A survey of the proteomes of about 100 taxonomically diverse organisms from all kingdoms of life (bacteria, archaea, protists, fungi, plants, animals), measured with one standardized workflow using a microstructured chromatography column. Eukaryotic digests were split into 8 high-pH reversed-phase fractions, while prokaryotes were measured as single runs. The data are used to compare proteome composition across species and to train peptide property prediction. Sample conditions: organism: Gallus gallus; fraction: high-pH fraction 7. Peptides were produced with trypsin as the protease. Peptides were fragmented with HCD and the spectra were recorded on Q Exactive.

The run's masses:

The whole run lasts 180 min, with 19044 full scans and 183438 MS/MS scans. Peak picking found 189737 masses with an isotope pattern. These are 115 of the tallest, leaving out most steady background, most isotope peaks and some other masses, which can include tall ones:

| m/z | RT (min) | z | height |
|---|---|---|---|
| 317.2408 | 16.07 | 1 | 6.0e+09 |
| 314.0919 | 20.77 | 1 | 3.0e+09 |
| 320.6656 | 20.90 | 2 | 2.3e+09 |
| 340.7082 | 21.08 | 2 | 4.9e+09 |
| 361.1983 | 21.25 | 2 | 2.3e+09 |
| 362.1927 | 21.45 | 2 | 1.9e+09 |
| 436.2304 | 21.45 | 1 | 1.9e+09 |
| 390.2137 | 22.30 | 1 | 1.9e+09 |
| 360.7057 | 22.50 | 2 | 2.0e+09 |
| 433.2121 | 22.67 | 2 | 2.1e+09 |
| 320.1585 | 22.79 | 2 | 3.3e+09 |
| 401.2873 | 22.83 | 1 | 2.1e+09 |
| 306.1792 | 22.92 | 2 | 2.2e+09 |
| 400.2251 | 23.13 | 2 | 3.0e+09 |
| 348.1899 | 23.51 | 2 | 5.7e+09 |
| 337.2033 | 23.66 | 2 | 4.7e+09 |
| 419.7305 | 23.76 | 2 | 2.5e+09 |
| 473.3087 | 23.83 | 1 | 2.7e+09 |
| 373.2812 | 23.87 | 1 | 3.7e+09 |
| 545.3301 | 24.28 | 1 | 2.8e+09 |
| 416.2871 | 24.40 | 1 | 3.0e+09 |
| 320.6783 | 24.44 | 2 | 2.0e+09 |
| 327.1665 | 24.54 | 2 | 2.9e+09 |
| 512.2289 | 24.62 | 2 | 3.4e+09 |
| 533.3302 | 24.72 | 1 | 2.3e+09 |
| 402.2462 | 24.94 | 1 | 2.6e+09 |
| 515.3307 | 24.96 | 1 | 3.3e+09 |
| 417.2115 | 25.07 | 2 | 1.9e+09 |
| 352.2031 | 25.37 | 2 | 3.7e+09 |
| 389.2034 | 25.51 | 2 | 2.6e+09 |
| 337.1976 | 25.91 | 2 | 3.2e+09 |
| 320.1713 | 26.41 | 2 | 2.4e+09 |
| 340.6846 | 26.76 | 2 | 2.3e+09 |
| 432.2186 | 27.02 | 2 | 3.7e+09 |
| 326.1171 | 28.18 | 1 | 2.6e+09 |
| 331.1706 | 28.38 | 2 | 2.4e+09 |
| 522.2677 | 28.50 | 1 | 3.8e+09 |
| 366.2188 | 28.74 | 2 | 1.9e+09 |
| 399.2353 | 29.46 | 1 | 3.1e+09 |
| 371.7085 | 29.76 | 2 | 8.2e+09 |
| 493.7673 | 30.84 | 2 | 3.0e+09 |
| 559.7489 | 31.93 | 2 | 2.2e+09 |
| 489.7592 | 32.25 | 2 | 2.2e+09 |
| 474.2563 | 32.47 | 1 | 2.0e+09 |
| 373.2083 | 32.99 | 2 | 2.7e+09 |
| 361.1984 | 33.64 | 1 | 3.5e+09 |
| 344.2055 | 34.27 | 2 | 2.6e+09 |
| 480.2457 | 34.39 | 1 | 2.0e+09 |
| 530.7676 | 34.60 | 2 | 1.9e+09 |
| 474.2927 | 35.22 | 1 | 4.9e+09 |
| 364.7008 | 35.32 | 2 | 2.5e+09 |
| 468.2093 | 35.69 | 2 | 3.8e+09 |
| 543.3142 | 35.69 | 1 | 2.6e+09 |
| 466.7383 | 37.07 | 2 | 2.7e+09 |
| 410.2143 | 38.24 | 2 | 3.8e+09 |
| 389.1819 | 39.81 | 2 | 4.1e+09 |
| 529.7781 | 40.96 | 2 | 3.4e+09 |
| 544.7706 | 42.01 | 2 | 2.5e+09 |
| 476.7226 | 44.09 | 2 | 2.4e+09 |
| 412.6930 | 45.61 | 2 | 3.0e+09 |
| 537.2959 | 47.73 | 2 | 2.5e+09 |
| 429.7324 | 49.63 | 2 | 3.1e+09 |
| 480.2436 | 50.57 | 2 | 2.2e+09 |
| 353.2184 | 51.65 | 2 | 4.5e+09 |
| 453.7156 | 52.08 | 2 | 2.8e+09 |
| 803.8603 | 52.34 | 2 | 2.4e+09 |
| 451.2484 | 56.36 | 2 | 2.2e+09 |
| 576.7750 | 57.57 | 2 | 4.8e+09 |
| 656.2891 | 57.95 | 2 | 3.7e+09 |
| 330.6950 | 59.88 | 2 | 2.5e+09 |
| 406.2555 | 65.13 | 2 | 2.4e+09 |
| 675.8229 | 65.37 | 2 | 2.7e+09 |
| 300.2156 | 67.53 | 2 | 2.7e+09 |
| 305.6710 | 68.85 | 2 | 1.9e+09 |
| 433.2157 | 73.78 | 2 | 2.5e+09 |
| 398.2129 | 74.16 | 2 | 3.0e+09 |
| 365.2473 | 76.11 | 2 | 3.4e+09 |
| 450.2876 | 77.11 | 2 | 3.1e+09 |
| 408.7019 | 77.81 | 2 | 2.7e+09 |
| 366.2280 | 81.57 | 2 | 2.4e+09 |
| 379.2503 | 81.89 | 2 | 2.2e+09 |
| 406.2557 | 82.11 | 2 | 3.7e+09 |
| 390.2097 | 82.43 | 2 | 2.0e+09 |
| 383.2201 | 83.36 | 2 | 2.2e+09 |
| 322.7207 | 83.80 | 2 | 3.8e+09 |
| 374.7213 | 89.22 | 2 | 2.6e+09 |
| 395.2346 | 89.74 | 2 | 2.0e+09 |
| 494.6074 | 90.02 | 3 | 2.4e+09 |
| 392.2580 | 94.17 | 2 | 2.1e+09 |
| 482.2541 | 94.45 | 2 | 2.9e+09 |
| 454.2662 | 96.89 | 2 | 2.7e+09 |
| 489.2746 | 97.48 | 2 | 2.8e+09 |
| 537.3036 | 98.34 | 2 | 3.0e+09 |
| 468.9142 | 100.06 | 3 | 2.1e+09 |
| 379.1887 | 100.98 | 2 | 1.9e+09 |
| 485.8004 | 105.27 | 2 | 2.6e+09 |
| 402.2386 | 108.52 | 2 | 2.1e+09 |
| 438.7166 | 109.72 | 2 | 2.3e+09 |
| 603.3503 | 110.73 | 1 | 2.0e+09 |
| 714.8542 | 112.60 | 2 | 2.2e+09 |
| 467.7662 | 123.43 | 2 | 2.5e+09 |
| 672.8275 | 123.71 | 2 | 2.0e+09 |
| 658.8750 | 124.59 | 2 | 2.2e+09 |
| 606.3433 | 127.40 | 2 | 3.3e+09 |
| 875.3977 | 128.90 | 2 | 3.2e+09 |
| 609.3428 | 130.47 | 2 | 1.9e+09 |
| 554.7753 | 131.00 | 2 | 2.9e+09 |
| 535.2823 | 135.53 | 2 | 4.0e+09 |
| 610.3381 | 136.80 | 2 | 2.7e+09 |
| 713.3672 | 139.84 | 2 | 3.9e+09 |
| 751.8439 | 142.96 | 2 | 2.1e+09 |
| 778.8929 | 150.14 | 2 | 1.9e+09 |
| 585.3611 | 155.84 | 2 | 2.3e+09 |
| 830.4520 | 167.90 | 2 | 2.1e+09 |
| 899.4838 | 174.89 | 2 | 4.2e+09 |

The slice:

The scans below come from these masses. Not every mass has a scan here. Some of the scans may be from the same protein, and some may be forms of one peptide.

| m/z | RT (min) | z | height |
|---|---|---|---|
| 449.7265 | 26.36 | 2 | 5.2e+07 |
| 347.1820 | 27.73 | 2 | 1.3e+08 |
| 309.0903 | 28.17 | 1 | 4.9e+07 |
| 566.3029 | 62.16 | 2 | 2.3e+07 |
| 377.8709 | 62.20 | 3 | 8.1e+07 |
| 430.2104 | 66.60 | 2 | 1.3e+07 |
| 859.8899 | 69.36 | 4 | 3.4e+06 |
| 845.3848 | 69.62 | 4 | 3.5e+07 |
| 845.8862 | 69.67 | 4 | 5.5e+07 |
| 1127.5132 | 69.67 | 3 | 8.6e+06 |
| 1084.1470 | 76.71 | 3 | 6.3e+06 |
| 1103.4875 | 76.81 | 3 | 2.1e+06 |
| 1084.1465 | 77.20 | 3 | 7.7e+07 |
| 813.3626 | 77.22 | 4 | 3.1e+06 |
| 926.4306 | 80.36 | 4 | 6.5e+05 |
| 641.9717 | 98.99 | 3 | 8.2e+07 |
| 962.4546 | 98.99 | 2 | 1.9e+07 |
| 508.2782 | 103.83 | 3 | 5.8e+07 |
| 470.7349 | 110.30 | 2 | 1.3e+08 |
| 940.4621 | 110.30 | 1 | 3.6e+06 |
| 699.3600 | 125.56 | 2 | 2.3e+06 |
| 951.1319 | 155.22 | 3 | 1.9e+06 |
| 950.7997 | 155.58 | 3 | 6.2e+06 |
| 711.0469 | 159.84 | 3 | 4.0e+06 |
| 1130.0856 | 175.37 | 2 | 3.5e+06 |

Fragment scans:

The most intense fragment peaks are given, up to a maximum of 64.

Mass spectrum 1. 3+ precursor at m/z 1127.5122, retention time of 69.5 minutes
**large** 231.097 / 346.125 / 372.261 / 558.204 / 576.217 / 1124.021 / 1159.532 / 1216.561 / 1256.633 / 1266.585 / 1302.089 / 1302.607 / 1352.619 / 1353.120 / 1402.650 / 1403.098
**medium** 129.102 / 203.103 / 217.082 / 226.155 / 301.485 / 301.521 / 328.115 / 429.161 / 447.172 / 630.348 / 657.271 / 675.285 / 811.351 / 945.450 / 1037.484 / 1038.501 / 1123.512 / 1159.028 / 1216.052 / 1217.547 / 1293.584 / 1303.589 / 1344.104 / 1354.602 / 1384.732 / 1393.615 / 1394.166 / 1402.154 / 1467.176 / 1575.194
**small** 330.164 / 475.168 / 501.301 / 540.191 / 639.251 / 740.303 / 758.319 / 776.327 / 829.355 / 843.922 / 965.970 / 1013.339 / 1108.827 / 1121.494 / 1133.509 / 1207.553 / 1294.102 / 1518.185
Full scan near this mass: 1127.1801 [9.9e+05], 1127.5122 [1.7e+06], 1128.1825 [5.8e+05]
Peak labels: {"372.26": "y3", "501.30": "y4", "630.35": "y5", "945.45": "y8", "1256.63": "y11", "1384.73": "y12", "1037.48": "y19^2", "1123.51": "y21^2", "1159.03": "y22^2", "1216.05": "y23^2", "1266.59": "y24^2", "1302.09": "y25^2", "1352.62": "y26^2", "1402.15": "y27^2", "231.10": "b2", "346.13": "b3", "447.17": "b4", "576.22": "b5", "675.29": "b6", "776.33": "b7", "1133.51": "b11", "1217.55": "b24^2", "129.10": "y1-H2O", "1207.55": "y23-NH3^2", "1293.58": "y25-NH3^2", "1344.10": "y26-NH3^2", "328.12": "b3-H2O", "429.16": "b4-H2O", "558.20": "b5-H2O", "657.27": "b6-H2O", "758.32": "b7-H2O", "829.36": "b8-H2O", "203.10": "a2", "217.08": "int(DT)", "226.16": "int(KP)", "330.16": "int(TEV)", "475.17": "int(EDTE)", "1124.02": "y21^2 isotope", "1159.53": "y22^2 isotope", "1216.56": "y23^2 isotope", "1353.12": "y26^2 isotope", "1402.65": "y27^2 isotope"}
Ranked matches:
1) TEDTEVTATNAGDGSEDATEKPTLAEDEEPKK as its M+2 isotope 98%
Protein: RNA cytosine-C(5)-methyltransferase NSUN2 (NSUN2, Q5ZLV4)

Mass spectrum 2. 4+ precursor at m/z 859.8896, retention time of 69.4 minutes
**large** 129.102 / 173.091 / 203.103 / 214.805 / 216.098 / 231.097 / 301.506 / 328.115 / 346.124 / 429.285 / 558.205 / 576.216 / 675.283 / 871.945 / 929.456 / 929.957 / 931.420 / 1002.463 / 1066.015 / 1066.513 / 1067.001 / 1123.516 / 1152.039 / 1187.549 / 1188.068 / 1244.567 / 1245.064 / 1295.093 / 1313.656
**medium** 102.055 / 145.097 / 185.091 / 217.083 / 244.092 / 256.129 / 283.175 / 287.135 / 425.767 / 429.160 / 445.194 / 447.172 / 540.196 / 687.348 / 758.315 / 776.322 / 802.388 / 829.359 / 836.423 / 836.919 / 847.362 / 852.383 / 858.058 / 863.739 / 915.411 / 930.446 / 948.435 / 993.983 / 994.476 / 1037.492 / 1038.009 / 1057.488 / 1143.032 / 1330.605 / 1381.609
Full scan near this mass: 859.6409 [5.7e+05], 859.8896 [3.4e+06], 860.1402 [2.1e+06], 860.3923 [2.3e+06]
Peak labels: {"836.92": "y14^2", "929.96": "y16^2", "994.48": "y17^2", "1245.06": "y23^2", "231.10": "b2", "346.12": "b3", "447.17": "b4", "576.22": "b5", "675.28": "b6", "776.32": "b7", "847.36": "b8", "129.10": "y1-H2O", "1057.49": "y19-H2O^2", "328.12": "b3-H2O", "429.16": "b4-H2O", "558.21": "b5-H2O", "758.32": "b7-H2O", "829.36": "b8-H2O", "203.10": "a2", "244.09": "int(AGD)", "287.14": "int(ATN)", "445.19": "int(DTEV)", "102.06": "imm(E)"}
Ranked matches:
1) TEDTEVTATNAGDGSEDATEKPTLAEDEEPK(cm)K 20%
2) TEDTEVTATNAGDGSEDATEK(cm)PTLAEDEEPKK 15%
Protein: RNA cytosine-C(5)-methyltransferase NSUN2 (NSUN2, Q5ZLV4), if the peptide is right

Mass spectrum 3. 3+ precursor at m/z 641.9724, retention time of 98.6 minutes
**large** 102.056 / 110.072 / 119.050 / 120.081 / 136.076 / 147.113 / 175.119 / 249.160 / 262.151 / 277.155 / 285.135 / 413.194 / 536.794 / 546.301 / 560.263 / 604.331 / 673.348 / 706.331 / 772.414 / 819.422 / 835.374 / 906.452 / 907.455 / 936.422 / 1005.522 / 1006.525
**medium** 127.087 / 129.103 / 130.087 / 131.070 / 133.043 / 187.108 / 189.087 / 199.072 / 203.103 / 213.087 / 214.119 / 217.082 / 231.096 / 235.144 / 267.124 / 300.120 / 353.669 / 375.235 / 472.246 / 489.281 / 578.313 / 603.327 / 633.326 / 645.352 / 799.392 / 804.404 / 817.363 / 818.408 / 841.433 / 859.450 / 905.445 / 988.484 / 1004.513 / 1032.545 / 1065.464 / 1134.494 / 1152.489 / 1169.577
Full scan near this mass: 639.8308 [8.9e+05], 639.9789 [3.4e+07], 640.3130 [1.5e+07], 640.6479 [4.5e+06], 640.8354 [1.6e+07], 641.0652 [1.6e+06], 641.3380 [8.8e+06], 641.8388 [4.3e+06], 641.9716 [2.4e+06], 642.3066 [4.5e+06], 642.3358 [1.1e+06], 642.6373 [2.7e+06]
Peak labels: {"175.12": "y1", "262.15": "y2", "375.24": "y3", "489.28": "y4", "546.30": "y5", "706.33": "y6", "353.67": "y6^2", "835.37": "y7", "936.42": "y8", "1065.46": "y9", "1152.49": "y10", "285.14": "b2", "413.19": "b3", "560.26": "b4", "673.35": "b5", "772.41": "b6", "859.45": "b7", "988.48": "b8", "817.36": "y7-H2O", "1134.49": "y10-H2O", "267.12": "b2-H2O", "841.43": "b7-H2O", "645.35": "a5", "187.11": "int(VS)", "189.09": "int(SE-CO)", "199.07": "int(SE-H2O)", "203.10": "int(ET-CO)", "213.09": "int(ET-H2O)", "217.08": "int(SE)", "231.10": "int(ET)", "102.06": "imm(E)", "110.07": "imm(H)", "120.08": "imm(F)", "133.04": "imm(C(cam))"}
Ranked matches:
1) FHQFLVSETEC(cam)GNISR 99%
Protein: RNA cytosine-C(5)-methyltransferase NSUN2 (NSUN2, Q5ZLV4)

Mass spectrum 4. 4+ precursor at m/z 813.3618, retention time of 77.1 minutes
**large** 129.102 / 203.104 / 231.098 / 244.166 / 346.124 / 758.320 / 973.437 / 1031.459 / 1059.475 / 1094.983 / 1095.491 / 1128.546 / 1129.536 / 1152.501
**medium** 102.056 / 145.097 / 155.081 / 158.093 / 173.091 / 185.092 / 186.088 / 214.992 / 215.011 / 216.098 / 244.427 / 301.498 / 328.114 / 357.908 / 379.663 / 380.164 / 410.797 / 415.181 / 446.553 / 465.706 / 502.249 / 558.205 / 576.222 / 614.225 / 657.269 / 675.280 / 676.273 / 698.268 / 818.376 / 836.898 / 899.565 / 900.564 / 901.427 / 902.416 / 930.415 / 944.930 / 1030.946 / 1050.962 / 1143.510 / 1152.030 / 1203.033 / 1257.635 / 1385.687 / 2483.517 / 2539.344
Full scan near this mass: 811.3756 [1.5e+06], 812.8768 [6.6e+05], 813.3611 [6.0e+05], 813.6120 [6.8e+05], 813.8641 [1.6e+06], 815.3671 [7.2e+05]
Peak labels: {"244.17": "y2", "502.25": "y4", "1128.55": "y10", "1385.69": "y12", "836.90": "y15^2", "901.43": "y16^2", "944.93": "y17^2", "973.44": "y18^2", "1030.95": "y19^2", "1059.48": "y20^2", "1094.98": "y21^2", "1152.03": "y22^2", "231.10": "b2", "346.12": "b3", "576.22": "b5", "675.28": "b6", "129.10": "y1-H2O", "1050.96": "y20-NH3^2", "1143.51": "y22-NH3^2", "328.11": "b3-H2O", "558.21": "b5-H2O", "657.27": "b6-H2O", "758.32": "b7-H2O", "930.42": "b9-H2O", "1152.50": "b23-NH3^2", "203.10": "a2", "145.10": "int(TA-CO)", "155.08": "int(TA-H2O)", "158.09": "int(NA-CO)", "173.09": "int(TA)", "186.09": "int(NA)", "216.10": "int(TN)", "102.06": "imm(E)", "1095.49": "y21^2 isotope"}
Ranked matches:
1) TEDTEVTATNAGDGSEDATEKPTLAEDEEPK 99%
Protein: RNA cytosine-C(5)-methyltransferase NSUN2 (NSUN2, Q5ZLV4)

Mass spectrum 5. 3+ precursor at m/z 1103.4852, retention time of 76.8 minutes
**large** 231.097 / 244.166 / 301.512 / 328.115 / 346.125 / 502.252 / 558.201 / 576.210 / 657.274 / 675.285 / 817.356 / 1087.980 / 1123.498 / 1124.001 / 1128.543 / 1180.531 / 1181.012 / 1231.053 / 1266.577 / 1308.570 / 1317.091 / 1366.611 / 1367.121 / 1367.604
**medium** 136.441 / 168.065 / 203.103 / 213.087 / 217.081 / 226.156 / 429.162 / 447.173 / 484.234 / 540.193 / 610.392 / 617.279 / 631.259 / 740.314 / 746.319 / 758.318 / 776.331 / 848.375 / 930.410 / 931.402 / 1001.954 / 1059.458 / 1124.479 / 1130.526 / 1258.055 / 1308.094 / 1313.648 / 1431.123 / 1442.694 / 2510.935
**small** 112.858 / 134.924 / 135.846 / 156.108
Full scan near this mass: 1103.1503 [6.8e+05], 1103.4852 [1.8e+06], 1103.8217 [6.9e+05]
Peak labels: {"244.17": "y2", "502.25": "y4", "617.28": "y5", "746.32": "y6", "817.36": "y7", "1128.54": "y10", "1124.00": "y21^2", "1181.01": "y22^2", "1367.12": "y26^2", "231.10": "b2", "346.13": "b3", "447.17": "b4", "576.21": "b5", "675.29": "b6", "776.33": "b7", "226.16": "y2-H2O", "1258.06": "y24-H2O^2", "1308.57": "y25-H2O^2", "213.09": "b2-H2O", "328.12": "b3-H2O", "429.16": "b4-H2O", "558.20": "b5-H2O", "657.27": "b6-H2O", "758.32": "b7-H2O", "930.41": "b9-H2O", "203.10": "a2", "217.08": "int(DT)"}
Ranked matches:
1) TEDTEVTATNADDGSEDATEKPTLAEDEEPK 90%
Protein: a variant or close relative of RNA cytosine-C(5)-methyltransferase NSUN2 (NSUN2, Q5ZLV4)

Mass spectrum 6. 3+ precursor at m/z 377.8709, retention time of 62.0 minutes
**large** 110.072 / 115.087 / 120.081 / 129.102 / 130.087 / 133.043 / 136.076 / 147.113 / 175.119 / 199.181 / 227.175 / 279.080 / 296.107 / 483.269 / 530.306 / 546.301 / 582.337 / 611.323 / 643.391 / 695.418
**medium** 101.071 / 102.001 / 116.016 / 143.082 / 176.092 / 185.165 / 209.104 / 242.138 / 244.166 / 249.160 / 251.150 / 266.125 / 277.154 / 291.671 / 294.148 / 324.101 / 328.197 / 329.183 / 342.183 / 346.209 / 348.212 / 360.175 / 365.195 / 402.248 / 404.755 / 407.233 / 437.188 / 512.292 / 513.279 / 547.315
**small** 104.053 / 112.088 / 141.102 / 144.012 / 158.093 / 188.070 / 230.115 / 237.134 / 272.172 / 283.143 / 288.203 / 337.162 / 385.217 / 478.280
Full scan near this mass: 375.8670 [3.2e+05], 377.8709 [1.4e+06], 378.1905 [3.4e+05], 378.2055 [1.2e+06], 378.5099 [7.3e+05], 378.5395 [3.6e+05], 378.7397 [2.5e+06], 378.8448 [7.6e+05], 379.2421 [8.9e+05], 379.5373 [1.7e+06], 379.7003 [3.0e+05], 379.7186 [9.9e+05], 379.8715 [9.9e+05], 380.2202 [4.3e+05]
Peak labels: {"147.11": "y1", "346.21": "y3", "483.27": "y4", "242.14": "y4^2", "582.34": "y5", "291.67": "y5^2", "695.42": "y6", "348.21": "y6^2", "404.76": "y7^2", "324.10": "b2", "437.19": "b3", "129.10": "y1-H2O", "130.09": "y1-NH3", "328.20": "y3-H2O", "329.18": "y3-NH3", "133.04": "a1", "296.11": "a2", "337.16": "int(HQA)", "365.20": "int(VHQ)", "478.28": "int(LVHQ)", "101.07": "imm(Q)", "110.07": "imm(H)", "136.08": "imm(Y)"}
Ranked matches:
1) C(cam)YLLVHQAK 99%
Protein: RNA cytosine-C(5)-methyltransferase NSUN2 (NSUN2, Q5ZLV4)

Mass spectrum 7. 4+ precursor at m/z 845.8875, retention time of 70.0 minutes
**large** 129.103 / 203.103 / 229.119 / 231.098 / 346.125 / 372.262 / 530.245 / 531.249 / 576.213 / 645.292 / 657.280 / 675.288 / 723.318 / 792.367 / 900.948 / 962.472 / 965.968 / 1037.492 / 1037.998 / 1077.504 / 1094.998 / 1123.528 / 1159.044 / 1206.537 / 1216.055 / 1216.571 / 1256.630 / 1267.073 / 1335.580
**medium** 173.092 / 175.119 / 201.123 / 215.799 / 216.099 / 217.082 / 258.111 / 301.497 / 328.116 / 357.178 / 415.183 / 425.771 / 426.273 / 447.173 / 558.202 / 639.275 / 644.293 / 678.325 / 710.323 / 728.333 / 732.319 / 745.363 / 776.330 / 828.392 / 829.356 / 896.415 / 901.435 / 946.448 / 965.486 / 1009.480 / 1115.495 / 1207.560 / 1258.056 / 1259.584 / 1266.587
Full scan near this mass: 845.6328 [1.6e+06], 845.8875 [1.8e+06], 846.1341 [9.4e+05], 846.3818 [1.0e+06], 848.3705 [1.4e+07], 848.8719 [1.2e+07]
Peak labels: {"372.26": "y3", "745.36": "y6", "1256.63": "y11", "900.95": "y16^2", "965.49": "y17^2", "1037.49": "y19^2", "1095.00": "y20^2", "1123.53": "y21^2", "1159.04": "y22^2", "1216.06": "y23^2", "1266.59": "y24^2", "231.10": "b2", "346.13": "b3", "447.17": "b4", "576.21": "b5", "675.29": "b6", "776.33": "b7", "129.10": "y1-H2O", "728.33": "y6-NH3", "1207.56": "y23-NH3^2", "1258.06": "y24-NH3^2", "328.12": "b3-H2O", "558.20": "b5-H2O", "657.28": "b6-H2O", "829.36": "b8-H2O", "1115.50": "b11-H2O", "203.10": "a2", "173.09": "int(TA)", "201.12": "int(VT)", "216.10": "int(TN)", "217.08": "int(DT)", "229.12": "int(EV)", "1038.00": "y19^2 isotope"}
Ranked matches:
1) TEDTEVTATNAGDGSEDATEKPTLAEDEEPKK as its M+2 isotope 98%
Protein: RNA cytosine-C(5)-methyltransferase NSUN2 (NSUN2, Q5ZLV4)

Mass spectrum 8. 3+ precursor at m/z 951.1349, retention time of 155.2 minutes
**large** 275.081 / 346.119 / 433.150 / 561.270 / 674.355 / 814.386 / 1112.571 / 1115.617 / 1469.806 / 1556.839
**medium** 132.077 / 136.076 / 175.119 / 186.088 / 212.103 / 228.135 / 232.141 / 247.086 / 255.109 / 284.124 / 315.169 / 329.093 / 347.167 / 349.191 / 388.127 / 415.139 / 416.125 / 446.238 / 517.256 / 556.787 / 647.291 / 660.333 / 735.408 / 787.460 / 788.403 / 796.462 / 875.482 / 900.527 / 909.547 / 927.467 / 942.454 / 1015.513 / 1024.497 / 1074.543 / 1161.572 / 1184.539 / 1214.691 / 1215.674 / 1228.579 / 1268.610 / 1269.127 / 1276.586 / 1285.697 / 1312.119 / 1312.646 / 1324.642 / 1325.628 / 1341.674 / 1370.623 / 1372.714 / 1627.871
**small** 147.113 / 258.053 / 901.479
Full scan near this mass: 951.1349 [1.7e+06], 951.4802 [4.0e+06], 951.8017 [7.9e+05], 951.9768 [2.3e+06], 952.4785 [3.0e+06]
Peak labels: {"175.12": "y1", "232.14": "y2", "347.17": "y3", "446.24": "y4", "561.27": "y5", "660.33": "y6", "788.40": "y7", "901.48": "y8", "1015.51": "y9", "1112.57": "y10", "556.79": "y10^2", "1268.61": "y23^2", "1312.12": "y24^2", "228.14": "b2", "315.17": "b3", "1074.54": "y20-H2O^2"}
Ranked matches:
1) LNSPC(cam)IMVVNHDASSIPNLQVDVDGR as its M+1 isotope 90%
Protein: RNA cytosine-C(5)-methyltransferase NSUN2 (NSUN2, Q5ZLV4)

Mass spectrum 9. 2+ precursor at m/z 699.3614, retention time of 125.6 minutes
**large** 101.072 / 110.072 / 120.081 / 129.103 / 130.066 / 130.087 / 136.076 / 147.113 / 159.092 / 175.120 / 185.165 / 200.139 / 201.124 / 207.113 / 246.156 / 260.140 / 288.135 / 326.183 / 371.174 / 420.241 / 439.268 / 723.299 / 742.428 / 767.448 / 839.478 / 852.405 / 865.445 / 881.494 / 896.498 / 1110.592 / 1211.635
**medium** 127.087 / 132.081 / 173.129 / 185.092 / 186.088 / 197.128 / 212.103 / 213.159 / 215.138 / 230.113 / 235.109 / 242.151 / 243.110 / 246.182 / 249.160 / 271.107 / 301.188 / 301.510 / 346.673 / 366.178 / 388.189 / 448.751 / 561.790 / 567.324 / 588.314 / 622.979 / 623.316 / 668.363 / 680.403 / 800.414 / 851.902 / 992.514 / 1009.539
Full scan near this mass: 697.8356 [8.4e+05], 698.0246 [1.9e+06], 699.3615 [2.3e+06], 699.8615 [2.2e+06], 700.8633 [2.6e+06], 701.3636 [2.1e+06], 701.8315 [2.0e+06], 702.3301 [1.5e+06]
Peak labels: {"326.18": "y3", "439.27": "y4", "567.32": "y5", "680.40": "y6", "767.45": "y7", "881.49": "y8", "1009.54": "y9", "1110.59": "y10", "1211.64": "y11", "288.14": "b2", "992.51": "y9-NH3", "371.17": "b3-H2O", "260.14": "a2", "101.07": "imm(Q)", "110.07": "imm(H)", "159.09": "imm(W)"}
Ranked matches:
1) WTTQNSLQLHGL 99%
Protein: RNA cytosine-C(5)-methyltransferase NSUN2 (NSUN2, Q5ZLV4)

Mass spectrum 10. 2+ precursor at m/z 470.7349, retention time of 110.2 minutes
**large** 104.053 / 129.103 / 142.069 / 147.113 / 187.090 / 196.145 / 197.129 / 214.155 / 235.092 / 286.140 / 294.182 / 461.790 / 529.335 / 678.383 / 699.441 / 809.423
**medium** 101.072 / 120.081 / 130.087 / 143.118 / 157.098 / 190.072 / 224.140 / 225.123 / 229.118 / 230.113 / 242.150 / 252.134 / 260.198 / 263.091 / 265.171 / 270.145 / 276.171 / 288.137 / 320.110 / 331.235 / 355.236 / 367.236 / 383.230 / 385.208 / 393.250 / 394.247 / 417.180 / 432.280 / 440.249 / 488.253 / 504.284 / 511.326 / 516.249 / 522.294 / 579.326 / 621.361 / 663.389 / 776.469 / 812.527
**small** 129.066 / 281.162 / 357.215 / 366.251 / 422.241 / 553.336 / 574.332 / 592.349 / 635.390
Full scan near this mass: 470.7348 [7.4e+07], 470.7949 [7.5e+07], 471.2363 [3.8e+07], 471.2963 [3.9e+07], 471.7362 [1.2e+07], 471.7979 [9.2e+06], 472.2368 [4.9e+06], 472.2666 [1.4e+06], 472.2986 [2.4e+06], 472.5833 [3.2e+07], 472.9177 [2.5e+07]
Peak labels: {"147.11": "y1", "294.18": "y2", "393.25": "y3", "522.29": "y4", "621.36": "y5", "678.38": "y6", "809.42": "y7", "263.09": "b2", "320.11": "b3", "129.10": "y1-H2O", "130.09": "y1-NH3", "276.17": "y2-H2O", "504.28": "y4-H2O", "235.09": "a2", "286.14": "int(GVE)", "288.14": "int(MGV)", "385.21": "int(GVEV)", "417.18": "int(MGVE)", "104.05": "imm(M)", "120.08": "imm(F)"}
Ranked matches:
1) MMGVEVFK 99%
Protein: RNA cytosine-C(5)-methyltransferase NSUN2 (NSUN2, Q5ZLV4)

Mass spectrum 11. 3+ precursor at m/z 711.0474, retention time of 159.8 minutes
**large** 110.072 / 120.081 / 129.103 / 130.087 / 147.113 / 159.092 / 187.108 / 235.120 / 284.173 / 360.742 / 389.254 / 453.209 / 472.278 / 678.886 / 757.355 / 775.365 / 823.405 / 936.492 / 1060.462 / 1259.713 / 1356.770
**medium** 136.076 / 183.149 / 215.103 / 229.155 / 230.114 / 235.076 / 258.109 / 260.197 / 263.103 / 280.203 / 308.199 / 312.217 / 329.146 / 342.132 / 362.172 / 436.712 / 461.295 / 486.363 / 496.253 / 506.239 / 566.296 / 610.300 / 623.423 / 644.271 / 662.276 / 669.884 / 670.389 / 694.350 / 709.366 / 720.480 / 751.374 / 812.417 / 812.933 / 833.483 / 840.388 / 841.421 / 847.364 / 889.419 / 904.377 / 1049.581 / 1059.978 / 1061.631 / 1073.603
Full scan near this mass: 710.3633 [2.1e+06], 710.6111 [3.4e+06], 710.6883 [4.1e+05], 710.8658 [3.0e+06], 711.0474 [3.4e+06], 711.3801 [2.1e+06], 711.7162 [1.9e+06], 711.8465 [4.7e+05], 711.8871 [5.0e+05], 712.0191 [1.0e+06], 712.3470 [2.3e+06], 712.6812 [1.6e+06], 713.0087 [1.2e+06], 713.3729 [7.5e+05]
Peak labels: {"147.11": "y1", "284.17": "y2", "496.25": "y4", "610.30": "y5", "709.37": "y6", "823.41": "y7", "936.49": "y8", "1049.58": "y9", "1259.71": "y11", "1356.77": "y12", "678.89": "y12^2", "258.11": "b2", "329.15": "b3", "662.28": "b6", "775.37": "b7", "129.10": "y1-H2O", "130.09": "y1-NH3", "669.88": "y12-H2O^2", "644.27": "b6-H2O", "757.36": "b7-H2O", "230.11": "a2", "187.11": "int(VS)", "235.08": "int(SM(ox))", "308.20": "int(IPP)", "110.07": "imm(H)", "670.39": "y12-H2O^2 isotope"}
Ranked matches:
1) QEAVSM(ox)IPPLLLNVNPDHK 99%
Protein: RNA cytosine-C(5)-methyltransferase NSUN2 (NSUN2, Q5ZLV4)

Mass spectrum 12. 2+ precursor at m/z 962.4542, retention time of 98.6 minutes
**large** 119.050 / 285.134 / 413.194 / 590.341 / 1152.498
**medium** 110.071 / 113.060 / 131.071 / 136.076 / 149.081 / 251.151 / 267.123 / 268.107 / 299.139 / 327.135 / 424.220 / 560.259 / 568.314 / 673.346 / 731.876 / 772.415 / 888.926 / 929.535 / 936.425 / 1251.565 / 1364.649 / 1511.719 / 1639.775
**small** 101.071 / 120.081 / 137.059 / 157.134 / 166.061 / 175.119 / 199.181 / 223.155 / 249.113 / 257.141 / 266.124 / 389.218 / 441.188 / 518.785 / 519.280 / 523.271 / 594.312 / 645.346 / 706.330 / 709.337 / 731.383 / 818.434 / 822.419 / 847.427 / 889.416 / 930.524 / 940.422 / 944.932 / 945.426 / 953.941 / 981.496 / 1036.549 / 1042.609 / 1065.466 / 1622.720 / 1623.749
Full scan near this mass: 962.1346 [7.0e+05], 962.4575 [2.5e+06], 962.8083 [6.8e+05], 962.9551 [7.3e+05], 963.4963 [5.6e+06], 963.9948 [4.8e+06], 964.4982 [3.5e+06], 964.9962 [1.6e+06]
The same neutral mass as scan 3, at another charge and at about the same time. The peaks in common include that scan's b4, b5, b6, y1, y6, y8, y9 and y10.
Peak labels: {"175.12": "y1", "706.33": "y6", "936.43": "y8", "1065.47": "y9", "1152.50": "y10", "1251.57": "y11", "1364.65": "y12", "1511.72": "y13", "1639.78": "y14", "888.93": "y15^2", "285.13": "b2", "413.19": "b3", "560.26": "b4", "673.35": "b5", "772.42": "b6", "267.12": "b2-H2O", "257.14": "a2", "953.94": "precursor-NH3^2", "266.12": "int(HQ)", "389.22": "int(QFL)", "101.07": "imm(Q)", "110.07": "imm(H)", "120.08": "imm(F)"}
Ranked matches:
1) FHQFLVSETEC(cam)GNISR 99%
Protein: RNA cytosine-C(5)-methyltransferase NSUN2 (NSUN2, Q5ZLV4)

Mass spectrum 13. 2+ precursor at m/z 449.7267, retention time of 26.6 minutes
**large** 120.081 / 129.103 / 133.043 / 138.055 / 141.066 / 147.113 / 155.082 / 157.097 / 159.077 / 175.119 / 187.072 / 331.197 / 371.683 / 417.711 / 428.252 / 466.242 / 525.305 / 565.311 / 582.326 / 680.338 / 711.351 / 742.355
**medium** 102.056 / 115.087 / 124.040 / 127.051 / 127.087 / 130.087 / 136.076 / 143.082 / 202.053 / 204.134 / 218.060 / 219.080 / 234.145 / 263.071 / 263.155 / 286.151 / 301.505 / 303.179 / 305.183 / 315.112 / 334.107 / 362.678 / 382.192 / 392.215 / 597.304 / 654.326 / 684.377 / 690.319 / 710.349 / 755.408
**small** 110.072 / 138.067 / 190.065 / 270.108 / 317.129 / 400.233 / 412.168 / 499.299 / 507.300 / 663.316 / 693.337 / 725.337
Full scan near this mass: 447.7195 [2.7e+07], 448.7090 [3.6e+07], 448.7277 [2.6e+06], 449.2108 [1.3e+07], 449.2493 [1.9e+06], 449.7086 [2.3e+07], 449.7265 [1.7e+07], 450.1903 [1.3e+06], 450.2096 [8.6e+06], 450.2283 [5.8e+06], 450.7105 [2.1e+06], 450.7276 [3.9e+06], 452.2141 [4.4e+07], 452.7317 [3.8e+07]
Peak labels: {"147.11": "y1", "234.15": "y2", "331.20": "y3", "428.25": "y4", "525.31": "y5", "263.16": "y5^2", "582.33": "y6", "742.36": "y7", "371.68": "y7^2", "157.10": "b2", "317.13": "b3", "130.09": "y1-NH3", "725.34": "y7-NH3", "362.68": "y7-H2O^2", "129.10": "a2", "315.11": "int(C(cam)GP)", "412.17": "int(C(cam)GPP)", "133.04": "imm(C(cam))"}
Ranked matches:
1) GVC(cam)GPPPSK 99%
Protein: RNA cytosine-C(5)-methyltransferase NSUN2 (NSUN2, Q5ZLV4)

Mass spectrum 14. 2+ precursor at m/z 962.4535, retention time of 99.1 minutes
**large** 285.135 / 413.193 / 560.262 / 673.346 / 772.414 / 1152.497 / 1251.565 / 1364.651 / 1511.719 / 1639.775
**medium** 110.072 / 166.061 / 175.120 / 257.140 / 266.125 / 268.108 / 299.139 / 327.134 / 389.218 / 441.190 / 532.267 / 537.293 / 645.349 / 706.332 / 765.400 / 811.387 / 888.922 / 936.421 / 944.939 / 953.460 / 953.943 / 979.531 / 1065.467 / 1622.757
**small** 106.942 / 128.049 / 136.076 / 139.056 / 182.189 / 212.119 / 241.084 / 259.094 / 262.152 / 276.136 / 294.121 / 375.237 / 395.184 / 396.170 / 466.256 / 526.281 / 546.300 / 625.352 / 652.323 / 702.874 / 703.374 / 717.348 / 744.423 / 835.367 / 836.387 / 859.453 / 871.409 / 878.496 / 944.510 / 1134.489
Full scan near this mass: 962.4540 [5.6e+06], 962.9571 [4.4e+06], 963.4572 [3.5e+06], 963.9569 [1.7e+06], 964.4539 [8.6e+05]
Same precursor as scan 12. Recurring here: scan 12's y8, y9, y10, y11, y12, y13, y14 and y15^2.
Peak labels: {"175.12": "y1", "262.15": "y2", "375.24": "y3", "546.30": "y5", "706.33": "y6", "835.37": "y7", "936.42": "y8", "1065.47": "y9", "1152.50": "y10", "1251.57": "y11", "1364.65": "y12", "1511.72": "y13", "1639.78": "y14", "888.92": "y15^2", "285.14": "b2", "413.19": "b3", "560.26": "b4", "673.35": "b5", "772.41": "b6", "859.45": "b7", "1134.49": "y10-H2O", "1622.76": "y14-NH3", "811.39": "y14-H2O^2", "395.18": "b3-H2O", "396.17": "b3-NH3", "257.14": "a2", "532.27": "a4", "645.35": "a5", "744.42": "a6", "953.46": "precursor-H2O^2", "953.94": "precursor-NH3^2", "266.13": "int(HQ)", "276.14": "int(QF)", "389.22": "int(QFL)", "526.28": "int(HQFL)", "110.07": "imm(H)"}
Ranked matches:
1) FHQFLVSETEC(cam)GNISR 99%
Protein: RNA cytosine-C(5)-methyltransferase NSUN2 (NSUN2, Q5ZLV4)

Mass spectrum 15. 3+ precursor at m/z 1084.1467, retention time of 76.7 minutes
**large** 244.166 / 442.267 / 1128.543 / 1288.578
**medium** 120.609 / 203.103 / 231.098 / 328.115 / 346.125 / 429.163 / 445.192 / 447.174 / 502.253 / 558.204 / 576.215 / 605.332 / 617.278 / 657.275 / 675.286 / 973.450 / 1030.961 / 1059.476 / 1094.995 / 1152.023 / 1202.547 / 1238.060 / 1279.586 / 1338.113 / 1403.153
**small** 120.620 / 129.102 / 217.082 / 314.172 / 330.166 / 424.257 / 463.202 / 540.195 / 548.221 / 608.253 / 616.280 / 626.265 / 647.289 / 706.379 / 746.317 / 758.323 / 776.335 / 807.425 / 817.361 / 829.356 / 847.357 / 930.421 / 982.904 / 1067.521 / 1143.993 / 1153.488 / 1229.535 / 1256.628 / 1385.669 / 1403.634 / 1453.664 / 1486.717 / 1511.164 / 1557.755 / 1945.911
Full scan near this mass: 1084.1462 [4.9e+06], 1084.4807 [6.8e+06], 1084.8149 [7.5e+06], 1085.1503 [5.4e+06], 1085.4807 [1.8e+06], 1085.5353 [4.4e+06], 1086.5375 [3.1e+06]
The same neutral mass as scan 4, at another charge and at about the same time. Recurring here: scan 4's y4, y10, y12, y18^2, y19^2, y20^2, y21^2 and y22^2.
Peak labels: {"244.17": "y2", "502.25": "y4", "617.28": "y5", "746.32": "y6", "817.36": "y7", "1128.54": "y10", "1256.63": "y11", "1385.67": "y12", "1486.72": "y13", "1557.76": "y14", "1945.91": "y18", "973.45": "y18^2", "1030.96": "y19^2", "1059.48": "y20^2", "1095.00": "y21^2", "1152.02": "y22^2", "1202.55": "y23^2", "1238.06": "y24^2", "1288.58": "y25^2", "1338.11": "y26^2", "231.10": "b2", "346.13": "b3", "447.17": "b4", "576.22": "b5", "675.29": "b6", "776.34": "b7", "847.36": "b8", "129.10": "y1-H2O", "1229.54": "y24-NH3^2", "1279.59": "y25-H2O^2", "328.12": "b3-H2O", "429.16": "b4-H2O", "558.20": "b5-H2O", "657.28": "b6-H2O", "758.32": "b7-H2O", "829.36": "b8-H2O", "930.42": "b9-H2O", "203.10": "a2", "548.22": "a5", "647.29": "a6", "217.08": "int(DT)", "314.17": "int(LAE)", "330.17": "int(TEV)", "445.19": "int(DTEV)"}
Ranked matches:
1) TEDTEVTATNAGDGSEDATEKPTLAEDEEPK 99%
Protein: RNA cytosine-C(5)-methyltransferase NSUN2 (NSUN2, Q5ZLV4)

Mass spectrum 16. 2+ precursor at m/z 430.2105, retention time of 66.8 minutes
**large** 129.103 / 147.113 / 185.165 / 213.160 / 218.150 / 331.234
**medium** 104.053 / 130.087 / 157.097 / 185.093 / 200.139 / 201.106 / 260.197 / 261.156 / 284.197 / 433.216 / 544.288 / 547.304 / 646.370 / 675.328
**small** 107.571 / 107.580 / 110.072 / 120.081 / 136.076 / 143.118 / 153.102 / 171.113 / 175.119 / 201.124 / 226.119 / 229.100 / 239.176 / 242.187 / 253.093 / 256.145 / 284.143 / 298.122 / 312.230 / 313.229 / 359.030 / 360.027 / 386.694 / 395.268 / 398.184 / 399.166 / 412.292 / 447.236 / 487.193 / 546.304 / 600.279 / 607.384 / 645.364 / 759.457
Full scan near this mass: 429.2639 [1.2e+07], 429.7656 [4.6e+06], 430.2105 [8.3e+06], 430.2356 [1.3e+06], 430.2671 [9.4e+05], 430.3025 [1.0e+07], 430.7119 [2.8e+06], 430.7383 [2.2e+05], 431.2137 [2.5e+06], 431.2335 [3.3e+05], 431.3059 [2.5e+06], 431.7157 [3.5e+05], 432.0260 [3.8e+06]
Peak labels: {"147.11": "y1", "261.16": "y2", "447.24": "y3", "544.29": "y4", "675.33": "y5", "386.69": "y6^2", "185.09": "b2", "129.10": "y1-H2O", "130.09": "y1-NH3", "298.12": "b3-H2O", "157.10": "a2", "398.18": "int(PWN)", "104.05": "imm(M)"}
Ranked matches:
1) SPMPWNK 99%
Protein: RNA cytosine-C(5)-methyltransferase NSUN2 (NSUN2, Q5ZLV4)

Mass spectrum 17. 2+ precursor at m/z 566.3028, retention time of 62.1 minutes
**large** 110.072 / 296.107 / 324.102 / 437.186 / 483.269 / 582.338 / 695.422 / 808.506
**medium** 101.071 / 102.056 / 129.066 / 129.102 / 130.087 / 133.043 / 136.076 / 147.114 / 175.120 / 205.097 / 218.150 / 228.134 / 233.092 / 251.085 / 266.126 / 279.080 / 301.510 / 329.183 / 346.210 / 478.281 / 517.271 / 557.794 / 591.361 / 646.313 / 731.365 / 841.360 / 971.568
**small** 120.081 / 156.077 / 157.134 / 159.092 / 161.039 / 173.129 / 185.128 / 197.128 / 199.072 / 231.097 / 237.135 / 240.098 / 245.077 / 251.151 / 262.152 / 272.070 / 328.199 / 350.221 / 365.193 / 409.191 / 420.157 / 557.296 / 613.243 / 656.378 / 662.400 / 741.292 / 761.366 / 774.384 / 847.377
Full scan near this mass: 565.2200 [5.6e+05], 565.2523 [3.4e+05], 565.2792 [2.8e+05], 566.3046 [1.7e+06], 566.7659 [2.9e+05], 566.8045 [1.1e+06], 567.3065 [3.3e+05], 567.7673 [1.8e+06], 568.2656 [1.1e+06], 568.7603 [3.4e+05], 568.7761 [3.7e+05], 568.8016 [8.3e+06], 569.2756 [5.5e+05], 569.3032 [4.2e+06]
Same neutral mass as scan 6, at another charge and at about the same time. The peaks in common include that scan's b2, b3, y1, y3, y4, y5 and y6.
Peak labels: {"147.11": "y1", "218.15": "y2", "346.21": "y3", "483.27": "y4", "582.34": "y5", "695.42": "y6", "808.51": "y7", "971.57": "y8", "324.10": "b2", "437.19": "b3", "129.10": "y1-H2O", "130.09": "y1-NH3", "328.20": "y3-H2O", "329.18": "y3-NH3", "133.04": "a1", "296.11": "a2", "409.19": "a3", "557.30": "precursor-H2O^2", "557.79": "precursor-NH3^2", "237.14": "int(VH)", "266.13": "int(HQ)", "350.22": "int(LVH)", "365.19": "int(VHQ)", "478.28": "int(LVHQ)", "101.07": "imm(Q)", "110.07": "imm(H)", "136.08": "imm(Y)"}
Ranked matches:
1) C(cam)YLLVHQAK 99%
Protein: RNA cytosine-C(5)-methyltransferase NSUN2 (NSUN2, Q5ZLV4)

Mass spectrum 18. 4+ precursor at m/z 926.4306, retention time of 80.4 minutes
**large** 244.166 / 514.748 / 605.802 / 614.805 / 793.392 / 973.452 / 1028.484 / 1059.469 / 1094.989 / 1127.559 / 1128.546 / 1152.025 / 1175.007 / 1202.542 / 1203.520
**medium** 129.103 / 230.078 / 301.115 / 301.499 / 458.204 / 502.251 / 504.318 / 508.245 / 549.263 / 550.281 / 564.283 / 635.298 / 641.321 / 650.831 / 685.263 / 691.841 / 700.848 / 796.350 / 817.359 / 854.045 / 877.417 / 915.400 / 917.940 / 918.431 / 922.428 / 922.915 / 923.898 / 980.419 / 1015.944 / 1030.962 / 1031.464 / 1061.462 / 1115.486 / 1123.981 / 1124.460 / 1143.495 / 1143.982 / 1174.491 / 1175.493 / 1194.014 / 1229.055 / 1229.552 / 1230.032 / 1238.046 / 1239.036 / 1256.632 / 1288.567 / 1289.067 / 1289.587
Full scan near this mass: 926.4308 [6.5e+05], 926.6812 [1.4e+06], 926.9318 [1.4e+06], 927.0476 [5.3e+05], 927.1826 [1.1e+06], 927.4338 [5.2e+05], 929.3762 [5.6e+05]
Peak labels: {"244.17": "y2", "502.25": "y4", "817.36": "y7", "1128.55": "y10", "1256.63": "y11", "973.45": "y18^2", "1030.96": "y19^2", "1059.47": "y20^2", "1094.99": "y21^2", "1152.03": "y22^2", "1202.54": "y23^2", "1238.05": "y24^2", "1288.57": "y25^2", "1028.48": "b9", "514.75": "b9^2", "1127.56": "b10", "564.28": "b10^2", "614.81": "b11^2", "700.85": "b13^2", "793.39": "b15^2", "1015.94": "b20^2", "129.10": "y1-H2O", "1143.50": "y22-NH3^2", "1194.01": "y23-NH3^2", "1229.06": "y24-H2O^2", "1229.55": "y24-NH3^2", "605.80": "b11-H2O^2", "641.32": "b12-H2O^2", "691.84": "b13-H2O^2", "230.08": "int(GDG)", "301.12": "int(AGDG)", "1031.46": "y19^2 isotope", "1289.07": "y25^2 isotope"}
Ranked matches:
1) LPGK(cam)TEDTEVTATNAGDGSEDATEKPTLAEDEEPK 30%
Protein: RNA cytosine-C(5)-methyltransferase NSUN2 (NSUN2, Q5ZLV4), if the peptide is right

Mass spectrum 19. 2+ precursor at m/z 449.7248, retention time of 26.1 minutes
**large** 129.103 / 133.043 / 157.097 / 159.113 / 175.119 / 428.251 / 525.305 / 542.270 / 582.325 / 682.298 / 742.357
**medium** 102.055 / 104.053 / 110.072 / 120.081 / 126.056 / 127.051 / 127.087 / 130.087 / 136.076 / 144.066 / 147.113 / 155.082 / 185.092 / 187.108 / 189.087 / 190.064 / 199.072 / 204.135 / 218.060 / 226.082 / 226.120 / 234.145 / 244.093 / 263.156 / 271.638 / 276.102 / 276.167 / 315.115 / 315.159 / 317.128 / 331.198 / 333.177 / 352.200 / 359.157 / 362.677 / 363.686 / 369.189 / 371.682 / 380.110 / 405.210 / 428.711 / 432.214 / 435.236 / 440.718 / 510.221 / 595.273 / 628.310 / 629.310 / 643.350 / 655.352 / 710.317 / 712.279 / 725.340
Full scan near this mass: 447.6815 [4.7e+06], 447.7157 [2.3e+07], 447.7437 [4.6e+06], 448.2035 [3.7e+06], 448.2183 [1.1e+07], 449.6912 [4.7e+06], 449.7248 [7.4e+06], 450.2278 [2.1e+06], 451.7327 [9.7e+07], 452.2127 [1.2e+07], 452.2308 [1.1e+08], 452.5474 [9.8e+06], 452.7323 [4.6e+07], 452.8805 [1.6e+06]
The same precursor as scan 13. The peaks in common include that scan's y2, y3, y4, y5, y5^2, y6, y7 and y7^2.
Peak labels: {"147.11": "y1", "234.15": "y2", "331.20": "y3", "428.25": "y4", "525.31": "y5", "263.16": "y5^2", "582.33": "y6", "742.36": "y7", "371.68": "y7^2", "157.10": "b2", "317.13": "b3", "130.09": "y1-NH3", "362.68": "y7-H2O^2", "129.10": "a2", "440.72": "precursor-H2O^2", "127.09": "int(GP-CO)", "155.08": "int(GP)", "185.09": "int(PS)", "190.06": "int(C(cam)G-CO)", "218.06": "int(C(cam)G)", "315.12": "int(C(cam)GP)", "133.04": "imm(C(cam))"}
Ranked matches:
1) GVC(cam)GPPPSK 99%
Protein: RNA cytosine-C(5)-methyltransferase NSUN2 (NSUN2, Q5ZLV4)

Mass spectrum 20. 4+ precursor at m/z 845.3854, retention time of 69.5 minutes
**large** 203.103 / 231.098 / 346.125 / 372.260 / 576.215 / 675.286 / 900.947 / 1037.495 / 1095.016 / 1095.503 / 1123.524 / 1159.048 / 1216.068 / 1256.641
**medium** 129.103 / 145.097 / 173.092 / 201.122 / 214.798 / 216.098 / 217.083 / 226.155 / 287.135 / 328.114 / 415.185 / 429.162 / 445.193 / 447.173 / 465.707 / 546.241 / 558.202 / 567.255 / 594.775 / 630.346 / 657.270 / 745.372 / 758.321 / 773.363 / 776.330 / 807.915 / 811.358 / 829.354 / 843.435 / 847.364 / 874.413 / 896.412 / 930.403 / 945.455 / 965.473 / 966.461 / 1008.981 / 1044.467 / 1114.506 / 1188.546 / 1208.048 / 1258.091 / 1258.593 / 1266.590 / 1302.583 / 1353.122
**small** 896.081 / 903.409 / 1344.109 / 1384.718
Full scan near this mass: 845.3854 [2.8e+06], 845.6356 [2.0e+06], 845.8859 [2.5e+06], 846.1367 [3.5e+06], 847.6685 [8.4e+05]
Compared with scan 15, the neutral mass is about 128.09 Da heavier. Shared peaks include that scan's b2, b3, b4, b5, b6, b7 and b8. Moved by the same mass: scan 15's y2 to 372.26 (y3 here), y4 to 630.35 (y5 here), y5 to 745.37 (y6 here), y6 to 874.41 (y7 here), y7 to 945.46 (y8 here).
Peak labels: {"372.26": "y3", "630.35": "y5", "745.37": "y6", "874.41": "y7", "945.46": "y8", "1256.64": "y11", "1384.72": "y12", "807.92": "y14^2", "843.44": "y15^2", "900.95": "y16^2", "965.47": "y17^2", "1008.98": "y18^2", "1037.50": "y19^2", "1095.02": "y20^2", "1123.52": "y21^2", "1159.05": "y22^2", "1216.07": "y23^2", "1266.59": "y24^2", "231.10": "b2", "346.13": "b3", "447.17": "b4", "576.22": "b5", "675.29": "b6", "776.33": "b7", "847.36": "b8", "129.10": "y1-H2O", "1114.51": "y21-H2O^2", "1344.11": "y26-NH3^2", "328.11": "b3-H2O", "429.16": "b4-H2O", "558.20": "b5-H2O", "657.27": "b6-H2O", "758.32": "b7-H2O", "829.35": "b8-H2O", "930.40": "b9-H2O", "203.10": "a2", "145.10": "int(TA-CO)", "173.09": "int(TA)", "201.12": "int(VT)", "216.10": "int(TN)", "217.08": "int(DT)", "226.16": "int(KP)", "287.14": "int(ATN)", "445.19": "int(DTEV)"}
Ranked matches:
1) TEDTEVTATNAGDGSEDATEKPTLAEDEEPKK 99%
Protein: RNA cytosine-C(5)-methyltransferase NSUN2 (NSUN2, Q5ZLV4)

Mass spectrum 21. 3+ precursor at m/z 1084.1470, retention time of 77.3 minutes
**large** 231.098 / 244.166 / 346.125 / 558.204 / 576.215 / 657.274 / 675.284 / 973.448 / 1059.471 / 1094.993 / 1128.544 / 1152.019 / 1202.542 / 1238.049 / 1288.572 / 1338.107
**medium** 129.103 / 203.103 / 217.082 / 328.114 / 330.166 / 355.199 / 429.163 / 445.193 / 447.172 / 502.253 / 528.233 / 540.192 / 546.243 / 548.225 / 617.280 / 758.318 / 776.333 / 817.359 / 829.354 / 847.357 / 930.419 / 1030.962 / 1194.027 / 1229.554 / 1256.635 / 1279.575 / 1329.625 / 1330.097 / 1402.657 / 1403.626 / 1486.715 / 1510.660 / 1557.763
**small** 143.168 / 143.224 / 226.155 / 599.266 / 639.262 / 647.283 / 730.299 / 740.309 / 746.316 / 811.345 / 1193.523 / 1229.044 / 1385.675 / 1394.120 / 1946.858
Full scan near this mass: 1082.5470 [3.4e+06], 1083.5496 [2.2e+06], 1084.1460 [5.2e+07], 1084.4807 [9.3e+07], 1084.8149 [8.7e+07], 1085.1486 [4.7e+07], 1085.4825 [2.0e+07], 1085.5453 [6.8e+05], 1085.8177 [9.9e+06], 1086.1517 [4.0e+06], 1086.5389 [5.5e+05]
Same precursor as scan 15. Shared peaks include scan 15's y19^2, y20^2, y21^2, y22^2, y23^2, y24^2, y25^2 and y26^2.
Peak labels: {"244.17": "y2", "502.25": "y4", "617.28": "y5", "746.32": "y6", "817.36": "y7", "1128.54": "y10", "1256.64": "y11", "1385.68": "y12", "1486.72": "y13", "1557.76": "y14", "973.45": "y18^2", "1030.96": "y19^2", "1059.47": "y20^2", "1094.99": "y21^2", "1152.02": "y22^2", "1202.54": "y23^2", "1238.05": "y24^2", "1288.57": "y25^2", "1338.11": "y26^2", "1510.66": "y29^2", "231.10": "b2", "346.13": "b3", "447.17": "b4", "576.22": "b5", "675.28": "b6", "776.33": "b7", "129.10": "y1-H2O", "226.16": "y2-H2O", "355.20": "y3-H2O", "599.27": "y5-H2O", "1193.52": "y23-H2O^2", "1194.03": "y23-NH3^2", "1229.04": "y24-H2O^2", "1229.55": "y24-NH3^2", "1279.58": "y25-H2O^2", "1394.12": "y27-NH3^2", "328.11": "b3-H2O", "429.16": "b4-H2O", "558.20": "b5-H2O", "657.27": "b6-H2O", "758.32": "b7-H2O", "829.35": "b8-H2O", "203.10": "a2", "217.08": "int(DT)", "330.17": "int(TEV)", "445.19": "int(DTEV)"}
Ranked matches:
1) TEDTEVTATNAGDGSEDATEKPTLAEDEEPK 99%
Protein: RNA cytosine-C(5)-methyltransferase NSUN2 (NSUN2, Q5ZLV4)

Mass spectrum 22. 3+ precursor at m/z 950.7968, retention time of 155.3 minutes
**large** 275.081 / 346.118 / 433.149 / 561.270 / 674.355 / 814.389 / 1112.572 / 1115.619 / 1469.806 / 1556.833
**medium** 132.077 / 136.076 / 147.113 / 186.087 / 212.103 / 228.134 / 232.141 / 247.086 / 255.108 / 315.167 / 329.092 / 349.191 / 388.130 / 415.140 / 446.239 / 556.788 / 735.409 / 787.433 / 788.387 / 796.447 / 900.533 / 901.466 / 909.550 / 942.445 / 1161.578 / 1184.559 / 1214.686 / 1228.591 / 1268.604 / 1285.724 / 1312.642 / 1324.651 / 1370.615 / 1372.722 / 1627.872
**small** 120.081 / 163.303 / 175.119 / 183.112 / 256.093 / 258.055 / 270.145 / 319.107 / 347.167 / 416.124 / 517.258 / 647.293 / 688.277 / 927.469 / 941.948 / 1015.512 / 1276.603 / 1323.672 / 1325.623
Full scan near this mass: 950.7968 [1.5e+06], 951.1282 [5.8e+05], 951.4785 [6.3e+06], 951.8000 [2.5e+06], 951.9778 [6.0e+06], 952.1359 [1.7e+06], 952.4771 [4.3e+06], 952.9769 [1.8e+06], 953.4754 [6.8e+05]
Peak labels: {"175.12": "y1", "232.14": "y2", "347.17": "y3", "446.24": "y4", "561.27": "y5", "788.39": "y7", "901.47": "y8", "1015.51": "y9", "1112.57": "y10", "556.79": "y10^2", "1268.60": "y23^2", "228.13": "b2", "315.17": "b3"}
Ranked matches:
1) LNSPC(cam)IMVVNHDASSIPNLQVDVDGR 90%
Protein: RNA cytosine-C(5)-methyltransferase NSUN2 (NSUN2, Q5ZLV4)

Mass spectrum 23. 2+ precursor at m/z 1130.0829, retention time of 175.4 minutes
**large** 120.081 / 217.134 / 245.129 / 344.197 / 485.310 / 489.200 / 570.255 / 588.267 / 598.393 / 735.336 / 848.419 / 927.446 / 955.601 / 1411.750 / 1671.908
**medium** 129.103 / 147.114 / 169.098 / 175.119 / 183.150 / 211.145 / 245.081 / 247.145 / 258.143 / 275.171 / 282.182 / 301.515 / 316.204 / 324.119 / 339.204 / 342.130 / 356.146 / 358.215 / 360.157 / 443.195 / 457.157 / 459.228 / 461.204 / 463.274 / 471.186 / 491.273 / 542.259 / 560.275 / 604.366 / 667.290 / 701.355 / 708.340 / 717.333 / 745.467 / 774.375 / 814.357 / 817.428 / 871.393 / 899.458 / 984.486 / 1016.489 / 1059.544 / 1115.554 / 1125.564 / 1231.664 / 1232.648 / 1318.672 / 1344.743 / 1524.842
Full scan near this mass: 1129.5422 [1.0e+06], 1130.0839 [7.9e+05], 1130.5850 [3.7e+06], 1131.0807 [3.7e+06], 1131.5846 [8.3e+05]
Peak labels: {"147.11": "y1", "275.17": "y2", "485.31": "y4", "598.39": "y5", "745.47": "y6", "955.60": "y8", "1411.75": "y12", "1524.84": "y13", "1671.91": "y14", "245.08": "b2", "342.13": "b3", "489.20": "b4", "588.27": "b5", "735.34": "b6", "848.42": "b7", "129.10": "y1-H2O", "258.14": "y2-NH3", "324.12": "b3-H2O", "471.19": "b4-H2O", "570.26": "b5-H2O", "717.33": "b6-H2O", "461.20": "a4", "560.28": "a5", "183.15": "int(LP-CO)", "211.15": "int(LP)", "217.13": "int(PF-CO)", "245.13": "int(PF)", "247.15": "int(FV)", "339.20": "int(PIQ)", "344.20": "int(PFV)", "358.22": "int(FLP)", "360.16": "int(DPF)", "457.16": "int(PEDD)", "459.23": "int(DPFV)", "120.08": "imm(F)"}
Ranked matches:
1) EDPFVFLPEDDPLFLPIQK 99%
Protein: RNA cytosine-C(5)-methyltransferase NSUN2 (NSUN2, Q5ZLV4)

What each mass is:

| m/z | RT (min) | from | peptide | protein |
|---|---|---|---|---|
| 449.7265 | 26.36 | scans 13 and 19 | GVC(cam)GPPPSK | NSUN2 |
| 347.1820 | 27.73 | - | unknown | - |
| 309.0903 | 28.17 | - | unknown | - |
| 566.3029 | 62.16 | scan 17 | C(cam)YLLVHQAK | NSUN2 |
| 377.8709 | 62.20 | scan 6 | C(cam)YLLVHQAK | NSUN2 |
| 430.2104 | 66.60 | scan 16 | SPMPWNK | NSUN2 |
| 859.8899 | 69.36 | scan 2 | TEDTEVTATNAGDGSEDATEKPTLAEDEEPK(cm)K (only a guess) | NSUN2, if the peptide is right |
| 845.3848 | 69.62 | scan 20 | TEDTEVTATNAGDGSEDATEKPTLAEDEEPKK | NSUN2 |
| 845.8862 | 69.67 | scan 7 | TEDTEVTATNAGDGSEDATEKPTLAEDEEPKK as its M+2 isotope | NSUN2 |
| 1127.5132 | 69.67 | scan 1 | TEDTEVTATNAGDGSEDATEKPTLAEDEEPKK as its M+2 isotope | NSUN2 |
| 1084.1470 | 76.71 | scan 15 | TEDTEVTATNAGDGSEDATEKPTLAEDEEPK | NSUN2 |
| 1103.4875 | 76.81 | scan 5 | TEDTEVTATNADDGSEDATEKPTLAEDEEPK | a variant or close relative of NSUN2 |
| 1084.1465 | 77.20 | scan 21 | TEDTEVTATNAGDGSEDATEKPTLAEDEEPK | NSUN2 |
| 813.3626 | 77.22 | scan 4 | TEDTEVTATNAGDGSEDATEKPTLAEDEEPK | NSUN2 |
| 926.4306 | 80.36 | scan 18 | LPGK(cam)TEDTEVTATNAGDGSEDATEKPTLAEDEEPK (only a guess) | NSUN2, if the peptide is right |
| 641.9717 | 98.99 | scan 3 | FHQFLVSETEC(cam)GNISR | NSUN2 |
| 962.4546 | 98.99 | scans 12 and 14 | FHQFLVSETEC(cam)GNISR | NSUN2 |
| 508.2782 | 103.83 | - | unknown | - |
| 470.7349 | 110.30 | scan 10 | MMGVEVFK | NSUN2 |
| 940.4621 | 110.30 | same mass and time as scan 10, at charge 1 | MMGVEVFK | NSUN2 |
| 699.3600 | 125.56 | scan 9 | WTTQNSLQLHGL | NSUN2 |
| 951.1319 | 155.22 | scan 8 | LNSPC(cam)IMVVNHDASSIPNLQVDVDGR as its M+1 isotope | NSUN2 |
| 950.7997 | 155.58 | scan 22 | LNSPC(cam)IMVVNHDASSIPNLQVDVDGR | NSUN2 |
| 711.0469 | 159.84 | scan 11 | QEAVSM(ox)IPPLLLNVNPDHK | NSUN2 |
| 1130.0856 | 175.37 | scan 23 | EDPFVFLPEDDPLFLPIQK | NSUN2 |

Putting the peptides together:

- Scans 1, 3, 4, 5, 6, 7, 8, 9, 10, 11, 12, 13, 14, 15, 16, 17, 19, 20, 21, 22 and 23: 12 peptides of RNA cytosine-C(5)-methyltransferase NSUN2 (NSUN2, Q5ZLV4) or of its close relatives. Scans 2 and 18 may belong here too.